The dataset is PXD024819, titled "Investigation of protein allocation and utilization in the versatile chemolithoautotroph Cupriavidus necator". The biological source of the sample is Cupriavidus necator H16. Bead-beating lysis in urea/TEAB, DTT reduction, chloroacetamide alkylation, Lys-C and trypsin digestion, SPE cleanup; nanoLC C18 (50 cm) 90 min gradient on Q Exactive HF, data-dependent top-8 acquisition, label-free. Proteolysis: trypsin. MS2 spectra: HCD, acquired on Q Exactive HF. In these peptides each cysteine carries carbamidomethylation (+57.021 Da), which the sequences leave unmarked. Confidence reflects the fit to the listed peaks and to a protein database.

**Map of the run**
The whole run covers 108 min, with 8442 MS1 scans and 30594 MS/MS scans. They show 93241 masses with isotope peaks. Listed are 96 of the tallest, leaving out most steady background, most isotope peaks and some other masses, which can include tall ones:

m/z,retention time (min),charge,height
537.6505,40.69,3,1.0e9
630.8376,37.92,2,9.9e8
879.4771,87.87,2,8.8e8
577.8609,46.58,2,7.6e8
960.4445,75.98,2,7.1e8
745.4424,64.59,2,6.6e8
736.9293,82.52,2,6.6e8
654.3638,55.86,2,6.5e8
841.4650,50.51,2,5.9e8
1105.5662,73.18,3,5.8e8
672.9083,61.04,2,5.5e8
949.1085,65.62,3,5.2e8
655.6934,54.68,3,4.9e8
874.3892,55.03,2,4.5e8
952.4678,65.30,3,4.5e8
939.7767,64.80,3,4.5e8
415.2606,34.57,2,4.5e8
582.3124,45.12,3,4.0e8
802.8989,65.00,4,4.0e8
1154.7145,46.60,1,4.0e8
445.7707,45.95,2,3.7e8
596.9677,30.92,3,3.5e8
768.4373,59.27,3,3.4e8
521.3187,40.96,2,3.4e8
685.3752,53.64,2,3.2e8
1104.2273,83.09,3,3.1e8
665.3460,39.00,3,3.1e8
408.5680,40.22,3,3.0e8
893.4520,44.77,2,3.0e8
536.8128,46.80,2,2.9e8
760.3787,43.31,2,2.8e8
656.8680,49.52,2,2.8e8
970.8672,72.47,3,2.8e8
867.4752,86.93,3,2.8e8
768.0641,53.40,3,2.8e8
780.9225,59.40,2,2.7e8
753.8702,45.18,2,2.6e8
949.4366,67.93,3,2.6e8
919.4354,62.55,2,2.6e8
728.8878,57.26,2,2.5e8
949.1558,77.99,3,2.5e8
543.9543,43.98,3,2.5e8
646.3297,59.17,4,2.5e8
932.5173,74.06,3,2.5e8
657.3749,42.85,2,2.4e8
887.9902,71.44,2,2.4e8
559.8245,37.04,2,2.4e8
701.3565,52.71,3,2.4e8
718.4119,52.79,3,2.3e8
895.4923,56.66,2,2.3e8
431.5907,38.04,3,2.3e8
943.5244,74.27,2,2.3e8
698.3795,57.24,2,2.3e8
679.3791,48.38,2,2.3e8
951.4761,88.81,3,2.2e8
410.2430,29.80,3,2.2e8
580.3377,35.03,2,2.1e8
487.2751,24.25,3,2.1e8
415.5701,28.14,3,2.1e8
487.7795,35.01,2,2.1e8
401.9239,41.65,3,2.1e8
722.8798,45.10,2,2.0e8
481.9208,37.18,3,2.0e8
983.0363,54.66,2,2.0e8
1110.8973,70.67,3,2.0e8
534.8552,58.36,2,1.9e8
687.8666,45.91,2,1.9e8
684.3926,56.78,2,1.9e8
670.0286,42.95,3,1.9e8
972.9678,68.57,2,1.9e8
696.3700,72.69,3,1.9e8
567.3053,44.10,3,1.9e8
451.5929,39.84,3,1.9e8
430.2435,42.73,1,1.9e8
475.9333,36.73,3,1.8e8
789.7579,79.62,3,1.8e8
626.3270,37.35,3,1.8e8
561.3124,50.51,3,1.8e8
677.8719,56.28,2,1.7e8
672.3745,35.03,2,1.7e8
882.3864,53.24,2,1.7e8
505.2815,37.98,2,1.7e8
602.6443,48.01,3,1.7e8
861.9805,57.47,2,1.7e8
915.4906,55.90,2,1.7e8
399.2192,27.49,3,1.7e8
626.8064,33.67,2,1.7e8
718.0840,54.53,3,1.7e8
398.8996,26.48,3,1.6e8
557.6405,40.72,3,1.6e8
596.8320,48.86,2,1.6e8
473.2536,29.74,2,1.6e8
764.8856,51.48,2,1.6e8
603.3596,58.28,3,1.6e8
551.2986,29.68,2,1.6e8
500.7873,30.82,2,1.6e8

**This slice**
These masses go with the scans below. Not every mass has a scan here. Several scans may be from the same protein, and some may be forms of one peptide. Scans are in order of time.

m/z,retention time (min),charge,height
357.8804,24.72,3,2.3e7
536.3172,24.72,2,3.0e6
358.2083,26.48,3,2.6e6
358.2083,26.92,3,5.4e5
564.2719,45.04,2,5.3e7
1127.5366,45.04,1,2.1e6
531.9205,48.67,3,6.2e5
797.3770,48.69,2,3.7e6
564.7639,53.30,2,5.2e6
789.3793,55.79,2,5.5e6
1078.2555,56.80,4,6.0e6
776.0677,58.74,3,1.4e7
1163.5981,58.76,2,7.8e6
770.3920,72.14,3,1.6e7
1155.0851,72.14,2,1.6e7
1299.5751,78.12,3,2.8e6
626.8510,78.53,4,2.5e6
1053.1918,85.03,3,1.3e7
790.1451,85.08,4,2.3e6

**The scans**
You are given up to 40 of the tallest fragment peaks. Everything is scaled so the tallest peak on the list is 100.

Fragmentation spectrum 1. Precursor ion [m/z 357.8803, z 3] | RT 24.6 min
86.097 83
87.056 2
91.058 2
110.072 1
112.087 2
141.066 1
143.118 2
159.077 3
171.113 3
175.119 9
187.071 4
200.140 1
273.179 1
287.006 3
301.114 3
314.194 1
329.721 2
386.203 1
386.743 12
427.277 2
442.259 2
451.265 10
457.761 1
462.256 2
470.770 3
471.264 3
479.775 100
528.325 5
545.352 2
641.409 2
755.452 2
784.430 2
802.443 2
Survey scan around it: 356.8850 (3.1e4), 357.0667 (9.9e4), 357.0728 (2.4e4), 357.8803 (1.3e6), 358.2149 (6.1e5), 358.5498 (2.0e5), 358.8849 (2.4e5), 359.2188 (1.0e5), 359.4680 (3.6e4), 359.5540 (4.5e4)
Suggested sequence: IGENLTIRR
Assignment confidence: confident, 99%
Protein: Elongation factor Ts (tsf, Q0KA17)
Peak annotations: {"86.097": "immonium L/I", "87.056": "immonium N", "112.087": "immonium R-NH3", "143.118": "a2", "159.077": "int. GE-CO", "171.113": "b2", "175.119": "y1", "187.071": "int. GE", "273.179": "y4++", "301.114": "int. GEN", "314.194": "y2-NH3", "329.721": "y5++", "386.743": "y6++", "427.277": "y3-NH3", "442.259": "y7-H2O++", "451.265": "y7++", "470.770": "y8-H2O++", "471.264": "y8-NH3++", "479.775": "y8++", "528.325": "y4-NH3", "545.352": "y4", "641.409": "y5-NH3", "755.452": "y6-NH3"}

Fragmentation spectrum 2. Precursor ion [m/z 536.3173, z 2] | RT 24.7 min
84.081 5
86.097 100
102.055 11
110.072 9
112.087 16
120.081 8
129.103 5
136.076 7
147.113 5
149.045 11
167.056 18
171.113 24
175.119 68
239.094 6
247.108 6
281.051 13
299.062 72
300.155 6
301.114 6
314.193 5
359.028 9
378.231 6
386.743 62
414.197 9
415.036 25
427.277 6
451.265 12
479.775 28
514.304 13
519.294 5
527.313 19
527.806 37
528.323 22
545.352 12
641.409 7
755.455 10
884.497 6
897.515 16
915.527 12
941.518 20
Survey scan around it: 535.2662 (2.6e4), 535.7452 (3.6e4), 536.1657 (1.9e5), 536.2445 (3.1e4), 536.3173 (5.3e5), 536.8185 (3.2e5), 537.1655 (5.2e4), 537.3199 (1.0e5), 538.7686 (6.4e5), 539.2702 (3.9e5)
The same neutral mass as scan 1, in a different charge state and at about the same time. The peaks in common include that scan's b2, y1, y4, y6++, y7++ and y8++.
Suggested sequence: IGENLTIRR
Assignment confidence: confident, 99%
Protein: Elongation factor Ts (tsf, Q0KA17)
Peak annotations: {"86.097": "immonium L/I", "102.055": "immonium E", "112.087": "immonium R-NH3", "171.113": "b2", "175.119": "y1", "300.155": "b3", "301.114": "int. GEN", "314.193": "y2-NH3", "378.231": "y6-NH3++", "386.743": "y6++", "414.197": "b4", "427.277": "y3-NH3", "451.265": "y7++", "479.775": "y8++", "527.313": "parent-H2O++", "527.806": "parent-NH3++", "528.323": "y4-NH3", "545.352": "y4", "641.409": "y5-NH3", "755.455": "y6-NH3", "884.497": "y7-NH3", "897.515": "b8", "941.518": "y8-NH3"}

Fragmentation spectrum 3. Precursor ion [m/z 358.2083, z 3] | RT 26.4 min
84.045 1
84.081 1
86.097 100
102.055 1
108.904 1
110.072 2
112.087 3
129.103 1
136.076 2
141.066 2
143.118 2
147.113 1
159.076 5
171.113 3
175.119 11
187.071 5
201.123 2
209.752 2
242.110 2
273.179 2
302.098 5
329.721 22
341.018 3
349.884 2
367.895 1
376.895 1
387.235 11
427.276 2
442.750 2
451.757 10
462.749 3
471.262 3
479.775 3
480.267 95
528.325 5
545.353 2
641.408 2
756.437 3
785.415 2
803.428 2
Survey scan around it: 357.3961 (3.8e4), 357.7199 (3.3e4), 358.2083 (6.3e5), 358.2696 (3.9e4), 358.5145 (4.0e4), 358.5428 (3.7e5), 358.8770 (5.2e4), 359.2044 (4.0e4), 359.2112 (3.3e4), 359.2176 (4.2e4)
Against scan 2, this peptide measures about 0.98 Da heavier. Shared peaks include that scan's b2, y1 and y4. Shifted by that mass, divided by the ion's charge: scan 2's y6++ to 387.235, y7++ to 451.757, y8++ to 480.267.
Suggested sequence: IGEN[Deamidated]LTIRR
Assignment confidence: confident, 99%
Protein: Elongation factor Ts (tsf, Q0KA17)
Peak annotations: {"84.045": "immonium E-H2O", "86.097": "immonium L/I", "102.055": "immonium E", "112.087": "immonium R-NH3", "143.118": "a2", "159.076": "int. GE-CO", "171.113": "b2", "175.119": "y1", "187.071": "int. GE", "273.179": "y4++", "302.098": "int. GEN[Deamidated]", "329.721": "y5++", "387.235": "y6++", "427.276": "y3-NH3", "442.750": "y7-H2O++", "451.757": "y7++", "471.262": "y8-H2O++", "480.267": "y8++", "528.325": "y4-NH3", "545.353": "y4", "641.408": "y5-NH3", "756.437": "y6-NH3"}

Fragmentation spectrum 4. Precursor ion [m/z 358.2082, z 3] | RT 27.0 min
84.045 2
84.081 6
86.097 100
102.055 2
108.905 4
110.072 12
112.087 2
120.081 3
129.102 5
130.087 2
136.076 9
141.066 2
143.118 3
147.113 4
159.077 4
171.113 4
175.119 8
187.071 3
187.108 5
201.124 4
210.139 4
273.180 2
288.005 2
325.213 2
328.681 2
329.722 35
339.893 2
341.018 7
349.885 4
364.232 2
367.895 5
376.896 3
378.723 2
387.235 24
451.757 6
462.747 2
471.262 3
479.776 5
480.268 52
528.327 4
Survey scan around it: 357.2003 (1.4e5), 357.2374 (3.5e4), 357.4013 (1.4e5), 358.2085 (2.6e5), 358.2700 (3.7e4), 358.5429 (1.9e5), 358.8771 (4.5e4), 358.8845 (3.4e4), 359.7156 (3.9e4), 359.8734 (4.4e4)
The same precursor as scan 3. Recurring here: that scan's b2, y1, y4++, y5++, y6++, y7++ and y8++.
Suggested sequence: IGEN[Deamidated]LTIRR
Assignment confidence: confident, 99%
Protein: Elongation factor Ts (tsf, Q0KA17)
Peak annotations: {"84.045": "immonium E-H2O", "86.097": "immonium L/I", "102.055": "immonium E", "112.087": "immonium R-NH3", "143.118": "a2", "159.077": "int. GE-CO", "171.113": "b2", "175.119": "y1", "187.071": "int. GE", "273.180": "y4++", "329.722": "y5++", "378.723": "y6-NH3++", "387.235": "y6++", "451.757": "y7++", "471.262": "y8-H2O++", "480.268": "y8++", "528.327": "y4-NH3"}

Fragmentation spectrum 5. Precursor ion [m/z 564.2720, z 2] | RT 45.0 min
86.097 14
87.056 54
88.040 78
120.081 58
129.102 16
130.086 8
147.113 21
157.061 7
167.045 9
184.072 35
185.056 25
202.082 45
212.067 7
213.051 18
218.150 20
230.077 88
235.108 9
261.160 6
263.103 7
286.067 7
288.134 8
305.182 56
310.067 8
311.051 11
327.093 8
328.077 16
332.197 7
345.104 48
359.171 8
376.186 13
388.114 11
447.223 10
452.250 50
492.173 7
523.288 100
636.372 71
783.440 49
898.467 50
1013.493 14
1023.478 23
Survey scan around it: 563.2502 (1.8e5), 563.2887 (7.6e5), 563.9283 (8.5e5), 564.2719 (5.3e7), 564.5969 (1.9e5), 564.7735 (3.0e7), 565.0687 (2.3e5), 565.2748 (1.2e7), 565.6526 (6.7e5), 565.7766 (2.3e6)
Suggested sequence: NDDFLAFSAK
Assignment confidence: confident, 99%
Protein: Elongation factor Ts (tsf, Q0KA17)
Peak annotations: {"86.097": "immonium L/I", "87.056": "a1", "88.040": "immonium D", "120.081": "immonium F", "129.102": "y1-H2O", "130.086": "y1-NH3", "147.113": "y1", "202.082": "a2", "212.067": "b2-H2O", "213.051": "b2-NH3", "218.150": "y2", "230.077": "b2", "235.108": "int. FS", "261.160": "int. FL", "263.103": "int. DF", "305.182": "y3", "327.093": "b3-H2O", "328.077": "b3-NH3", "332.197": "int. FLA", "345.104": "b3", "376.186": "int. DFL", "447.223": "int. DFLA", "452.250": "y4", "492.173": "b4", "523.288": "y5", "636.372": "y6", "783.440": "y7", "898.467": "y8", "1013.493": "y9"}

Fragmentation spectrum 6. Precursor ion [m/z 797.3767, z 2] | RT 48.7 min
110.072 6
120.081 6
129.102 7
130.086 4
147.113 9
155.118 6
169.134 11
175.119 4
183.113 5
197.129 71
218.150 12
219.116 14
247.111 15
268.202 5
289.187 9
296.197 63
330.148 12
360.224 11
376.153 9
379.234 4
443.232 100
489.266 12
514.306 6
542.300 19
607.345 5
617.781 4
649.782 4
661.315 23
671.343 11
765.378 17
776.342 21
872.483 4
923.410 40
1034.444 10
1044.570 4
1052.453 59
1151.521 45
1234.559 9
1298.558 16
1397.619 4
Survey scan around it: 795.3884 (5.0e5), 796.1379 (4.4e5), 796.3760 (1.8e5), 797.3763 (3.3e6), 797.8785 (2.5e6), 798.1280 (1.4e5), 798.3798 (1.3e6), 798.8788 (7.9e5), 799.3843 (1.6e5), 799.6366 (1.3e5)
Suggested sequence: [Delta:H(2)C(2)]-IGVM[Oxidation]VEFDGDEAAAK
Assignment confidence: probable, 90%
Protein: Elongation factor Ts (tsf, Q0KA17)
Peak annotations: {"120.081": "immonium F", "129.102": "y1-H2O", "130.086": "y1-NH3", "147.113": "y1", "169.134": "a2", "197.129": "b2", "218.150": "y2", "219.116": "int. VM[Oxidation]-CO", "247.111": "int. VM[Oxidation]", "268.202": "a3", "289.187": "y3", "296.197": "b3", "360.224": "y4", "376.153": "int. M[Oxidation]VE", "379.234": "b4-CH4SO", "443.232": "b4", "489.266": "y5", "514.306": "a5", "542.300": "b5", "607.345": "b6-CH4SO", "617.781": "y12-CH4SO++", "649.782": "y12++", "661.315": "y7", "671.343": "b6", "765.378": "parent-CH4SO++", "776.342": "y8", "923.410": "y9", "1034.444": "y10-H2O", "1052.453": "y10", "1151.521": "y11", "1234.559": "y12-CH4SO", "1298.558": "y12", "1397.619": "y13"}

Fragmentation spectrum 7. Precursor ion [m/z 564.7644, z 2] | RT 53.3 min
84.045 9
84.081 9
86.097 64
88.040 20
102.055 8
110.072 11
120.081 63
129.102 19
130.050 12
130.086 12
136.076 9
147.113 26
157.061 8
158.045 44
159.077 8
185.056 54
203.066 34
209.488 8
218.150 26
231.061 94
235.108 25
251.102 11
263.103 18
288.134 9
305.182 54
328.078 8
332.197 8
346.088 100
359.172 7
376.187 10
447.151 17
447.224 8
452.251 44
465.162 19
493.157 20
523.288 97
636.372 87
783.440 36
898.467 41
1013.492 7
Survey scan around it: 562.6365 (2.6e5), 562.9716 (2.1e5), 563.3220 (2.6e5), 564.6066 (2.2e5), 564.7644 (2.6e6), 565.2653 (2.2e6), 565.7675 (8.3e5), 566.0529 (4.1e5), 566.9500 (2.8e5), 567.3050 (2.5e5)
Against scan 5, this peptide measures about 0.98 Da heavier. Shared peaks include scan 5's y2, y3, y4, y5, y6, y7, y8 and y9. Shifted by that mass: scan 5's b2 to 231.061, b3 to 346.088, b4 to 493.157.
Suggested sequence: N[Deamidated]DDFLAFSAK
Assignment confidence: confident, 98%
Protein: Elongation factor Ts (tsf, Q0KA17)
Peak annotations: {"84.081": "immonium K-NH3", "86.097": "immonium L/I", "88.040": "a1", "120.081": "immonium F", "129.102": "y1-H2O", "130.086": "y1-NH3", "147.113": "y1", "159.077": "int. SA", "203.066": "a2", "218.150": "y2", "231.061": "b2", "235.108": "int. FS", "263.103": "int. DF", "305.182": "y3", "328.078": "b3-H2O", "332.197": "int. FLA", "346.088": "b3", "376.187": "int. DFL", "447.224": "int. DFLA", "452.251": "y4", "465.162": "a4", "493.157": "b4", "523.288": "y5", "636.372": "y6", "783.440": "y7", "898.467": "y8", "1013.492": "y9"}

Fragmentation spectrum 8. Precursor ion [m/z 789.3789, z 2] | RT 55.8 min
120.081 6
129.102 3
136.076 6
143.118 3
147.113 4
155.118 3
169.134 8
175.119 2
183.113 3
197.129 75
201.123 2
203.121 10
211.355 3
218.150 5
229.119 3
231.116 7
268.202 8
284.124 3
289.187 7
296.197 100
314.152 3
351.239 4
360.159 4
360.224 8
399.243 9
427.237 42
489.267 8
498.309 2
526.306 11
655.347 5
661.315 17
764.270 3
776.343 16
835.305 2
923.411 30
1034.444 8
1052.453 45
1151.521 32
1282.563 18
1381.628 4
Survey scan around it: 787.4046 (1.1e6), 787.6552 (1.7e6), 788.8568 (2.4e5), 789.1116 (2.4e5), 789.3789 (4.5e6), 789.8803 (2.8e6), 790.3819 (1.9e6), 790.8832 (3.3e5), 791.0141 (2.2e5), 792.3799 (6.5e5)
Relative to scan 6, this peptide measures about 16.00 Da lighter. Recurring here: scan 6's y3, y4, y5, y7, y8, y9, y10 and y11. Moved by the same mass: scan 6's b4 to 427.237, b5 to 526.306, b6 to 655.347, y12 to 1282.563, y13 to 1381.628.
Suggested sequence: [Delta:H(2)C(2)]-IGVMVEFDGDEAAAK
Assignment confidence: probable, 90%
Protein: Elongation factor Ts (tsf, Q0KA17)
Peak annotations: {"120.081": "immonium F", "129.102": "y1-H2O", "147.113": "y1", "169.134": "a2", "197.129": "b2", "201.123": "y2-NH3", "203.121": "int. VM-CO", "218.150": "y2", "229.119": "int. VE", "231.116": "int. VM", "268.202": "a3", "289.187": "y3", "296.197": "b3", "360.159": "int. MVE", "360.224": "y4", "399.243": "a4", "427.237": "b4", "489.267": "y5", "498.309": "a5", "526.306": "b5", "655.347": "b6", "661.315": "y7", "776.343": "y8", "923.411": "y9", "1034.444": "y10-H2O", "1052.453": "y10", "1151.521": "y11", "1282.563": "y12", "1381.628": "y13"}

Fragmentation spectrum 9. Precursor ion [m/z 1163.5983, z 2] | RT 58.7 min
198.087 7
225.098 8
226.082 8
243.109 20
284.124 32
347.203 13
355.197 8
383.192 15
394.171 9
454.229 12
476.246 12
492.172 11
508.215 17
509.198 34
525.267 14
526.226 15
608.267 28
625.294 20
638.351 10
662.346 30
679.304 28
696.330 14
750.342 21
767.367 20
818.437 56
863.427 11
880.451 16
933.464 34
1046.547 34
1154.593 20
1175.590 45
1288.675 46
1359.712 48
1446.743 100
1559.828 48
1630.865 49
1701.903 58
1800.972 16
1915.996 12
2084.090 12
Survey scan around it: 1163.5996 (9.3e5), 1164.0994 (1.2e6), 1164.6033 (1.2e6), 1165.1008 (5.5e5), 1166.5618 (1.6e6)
Suggested sequence: QNPADVAALSALEIDGVSVEATR
Assignment confidence: confident, 99%
Protein: Elongation factor Ts (tsf, Q0KA17)
Peak annotations: {"225.098": "b2-H2O", "226.082": "b2-NH3", "243.109": "b2", "284.124": "int. PAD", "347.203": "y3", "383.192": "int. PADV", "394.171": "b4-NH3", "454.229": "int. PADVA", "476.246": "y4", "508.215": "b5-H2O", "509.198": "b5-NH3", "525.267": "int. PADVAA", "526.226": "b5", "608.267": "b6-NH3", "625.294": "b6", "662.346": "y6", "679.304": "b7-NH3", "696.330": "b7", "750.342": "b8-NH3", "767.367": "b8", "818.437": "y8", "863.427": "b9-NH3", "880.451": "b9", "933.464": "y9", "1046.547": "y10", "1154.593": "parent-H2O++", "1175.590": "y11", "1288.675": "y12", "1359.712": "y13", "1446.743": "y14", "1559.828": "y15", "1630.865": "y16", "1701.903": "y17", "1800.972": "y18", "1915.996": "y19", "2084.090": "y21"}

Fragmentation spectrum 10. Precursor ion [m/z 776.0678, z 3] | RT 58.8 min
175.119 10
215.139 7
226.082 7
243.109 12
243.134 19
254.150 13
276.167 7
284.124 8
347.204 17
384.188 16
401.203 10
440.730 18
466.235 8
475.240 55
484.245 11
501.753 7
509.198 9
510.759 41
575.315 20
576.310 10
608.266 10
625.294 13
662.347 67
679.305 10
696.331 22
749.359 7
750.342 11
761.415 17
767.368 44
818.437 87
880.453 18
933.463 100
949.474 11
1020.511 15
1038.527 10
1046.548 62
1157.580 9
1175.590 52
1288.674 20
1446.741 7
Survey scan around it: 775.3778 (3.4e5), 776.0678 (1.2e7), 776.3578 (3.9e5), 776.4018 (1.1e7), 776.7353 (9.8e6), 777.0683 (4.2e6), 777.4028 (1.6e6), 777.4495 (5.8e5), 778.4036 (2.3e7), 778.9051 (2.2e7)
The same neutral mass as scan 9, in a different charge state and at about the same time. The peaks in common include scan 9's y3, y6, y8, y9, y10, y11, y12 and y14.
Suggested sequence: QNPADVAALSALEIDGVSVEATR
Assignment confidence: confident, 99%
Protein: Elongation factor Ts (tsf, Q0KA17)
Peak annotations: {"175.119": "y1", "215.139": "int. LE-CO", "226.082": "b2-NH3", "243.109": "b2", "243.134": "int. LE", "276.167": "y2", "284.124": "int. PAD", "347.204": "y3", "401.203": "int. SALE", "509.198": "b5-NH3", "575.315": "y5", "608.266": "b6-NH3", "625.294": "b6", "662.347": "y6", "679.305": "b7-NH3", "696.331": "b7", "749.359": "b8-H2O", "750.342": "b8-NH3", "761.415": "y7", "767.368": "b8", "818.437": "y8", "880.453": "b9", "933.463": "y9", "949.474": "b10-H2O", "1020.511": "b11-H2O", "1038.527": "b11", "1046.548": "y10", "1157.580": "y11-H2O", "1175.590": "y11", "1288.674": "y12", "1446.741": "y14"}

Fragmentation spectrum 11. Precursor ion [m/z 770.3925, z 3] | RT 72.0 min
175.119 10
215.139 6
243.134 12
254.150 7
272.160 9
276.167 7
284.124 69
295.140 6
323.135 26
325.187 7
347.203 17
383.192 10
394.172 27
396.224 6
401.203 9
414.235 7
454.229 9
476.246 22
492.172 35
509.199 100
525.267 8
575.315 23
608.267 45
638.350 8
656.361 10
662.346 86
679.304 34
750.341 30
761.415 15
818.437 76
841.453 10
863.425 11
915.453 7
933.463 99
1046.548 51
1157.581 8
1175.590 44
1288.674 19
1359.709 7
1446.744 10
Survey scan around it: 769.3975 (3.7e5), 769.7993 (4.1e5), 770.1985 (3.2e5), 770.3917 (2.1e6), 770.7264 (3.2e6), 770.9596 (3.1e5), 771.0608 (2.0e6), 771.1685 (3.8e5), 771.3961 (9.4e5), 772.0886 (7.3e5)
Relative to scan 10, this peptide measures about 17.03 Da lighter. The peaks in common include scan 10's y6, y7, y8, y9, y10, y11, y12 and y14. Moved by the same mass: that scan's b6 to 608.267, b7 to 679.304, b8 to 750.341, b9 to 863.425.
Suggested sequence: [Gln->pyro-Glu]-QNPADVAALSALEIDGVSVEATR
Assignment confidence: confident, 99%
Protein: Elongation factor Ts (tsf, Q0KA17)
Peak annotations: {"175.119": "y1", "215.139": "int. LE-CO", "243.134": "int. LE", "254.150": "int. ALS-H2O", "272.160": "int. ALS", "276.167": "y2", "284.124": "int. PAD", "295.140": "a3", "323.135": "b3", "347.203": "y3", "383.192": "int. PADV", "394.172": "b4", "401.203": "int. SALE", "454.229": "int. PADVA", "476.246": "y4", "492.172": "b5-NH3", "509.199": "b5", "525.267": "int. PADVAA", "575.315": "y5", "608.267": "b6", "662.346": "y6", "679.304": "b7", "750.341": "b8", "761.415": "y7", "818.437": "y8", "863.425": "b9", "915.453": "y9-H2O", "933.463": "y9", "1046.548": "y10", "1157.581": "y11-H2O", "1175.590": "y11", "1288.674": "y12", "1359.709": "y13", "1446.744": "y14"}

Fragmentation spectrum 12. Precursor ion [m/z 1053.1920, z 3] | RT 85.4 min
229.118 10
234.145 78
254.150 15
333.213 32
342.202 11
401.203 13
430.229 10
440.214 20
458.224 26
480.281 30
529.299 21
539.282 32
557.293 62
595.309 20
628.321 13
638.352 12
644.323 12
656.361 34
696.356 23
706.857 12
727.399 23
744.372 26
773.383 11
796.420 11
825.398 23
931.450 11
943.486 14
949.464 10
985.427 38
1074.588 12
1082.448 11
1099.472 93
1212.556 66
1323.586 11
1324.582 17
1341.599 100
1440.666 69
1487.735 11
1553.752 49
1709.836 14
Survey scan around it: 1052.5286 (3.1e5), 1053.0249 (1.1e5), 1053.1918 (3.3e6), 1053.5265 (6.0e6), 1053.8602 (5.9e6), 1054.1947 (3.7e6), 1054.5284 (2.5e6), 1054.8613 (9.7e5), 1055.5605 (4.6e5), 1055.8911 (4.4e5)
Suggested sequence: VTAEGVVASFIDGTTGVLVELNCETDFVSK
Assignment confidence: confident, 99%
Protein: Elongation factor Ts (tsf, Q0KA17)
Peak annotations: {"229.118": "int. ID", "234.145": "y2", "254.150": "b3-H2O", "333.213": "y3", "342.202": "int. LVE", "401.203": "b4", "430.229": "a5", "440.214": "b5-H2O", "458.224": "b5", "480.281": "y4", "529.299": "a6", "539.282": "b6-H2O", "557.293": "b6", "595.309": "y5", "638.352": "b7-H2O", "656.361": "b7", "696.356": "y6", "727.399": "b8", "796.420": "b9-H2O", "825.398": "y7", "943.486": "b10-H2O", "985.427": "y8", "1074.588": "b11", "1082.448": "y9-NH3", "1099.472": "y9", "1212.556": "y10", "1323.586": "y11-H2O", "1324.582": "y11-NH3", "1341.599": "y11", "1440.666": "y12", "1487.735": "b16-H2O", "1553.752": "y13", "1709.836": "y15"}

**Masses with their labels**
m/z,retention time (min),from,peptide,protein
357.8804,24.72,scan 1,IGENLTIRR,tsf
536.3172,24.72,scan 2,IGENLTIRR,tsf
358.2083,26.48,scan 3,IGEN[Deamidated]LTIRR,tsf
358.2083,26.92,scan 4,IGEN[Deamidated]LTIRR,tsf
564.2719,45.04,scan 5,NDDFLAFSAK,tsf
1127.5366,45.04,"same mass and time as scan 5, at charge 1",NDDFLAFSAK,tsf
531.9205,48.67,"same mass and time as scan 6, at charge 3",[Delta:H(2)C(2)]-IGVM[Oxidation]VEFDGDEAAAK,tsf
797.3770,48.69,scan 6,[Delta:H(2)C(2)]-IGVM[Oxidation]VEFDGDEAAAK,tsf
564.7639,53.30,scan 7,N[Deamidated]DDFLAFSAK,tsf
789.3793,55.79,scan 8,[Delta:H(2)C(2)]-IGVMVEFDGDEAAAK,tsf
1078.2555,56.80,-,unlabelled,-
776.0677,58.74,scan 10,QNPADVAALSALEIDGVSVEATR,tsf
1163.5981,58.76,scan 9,QNPADVAALSALEIDGVSVEATR,tsf
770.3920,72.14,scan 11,[Gln->pyro-Glu]-QNPADVAALSALEIDGVSVEATR,tsf
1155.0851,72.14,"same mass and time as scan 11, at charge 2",[Gln->pyro-Glu]-QNPADVAALSALEIDGVSVEATR,tsf
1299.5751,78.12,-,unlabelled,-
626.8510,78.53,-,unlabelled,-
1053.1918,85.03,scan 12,VTAEGVVASFIDGTTGVLVELNCETDFVSK,tsf
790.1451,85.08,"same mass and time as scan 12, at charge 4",VTAEGVVASFIDGTTGVLVELNCETDFVSK,tsf

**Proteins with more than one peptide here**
- Scans 1, 2, 3, 4, 5, 6, 7, 8, 9, 10, 11 and 12: 5 peptides of Elongation factor Ts (tsf, Q0KA17). These scans cover residues 56-95, 103-125, 132-140 and 159-173 of its 292 residues.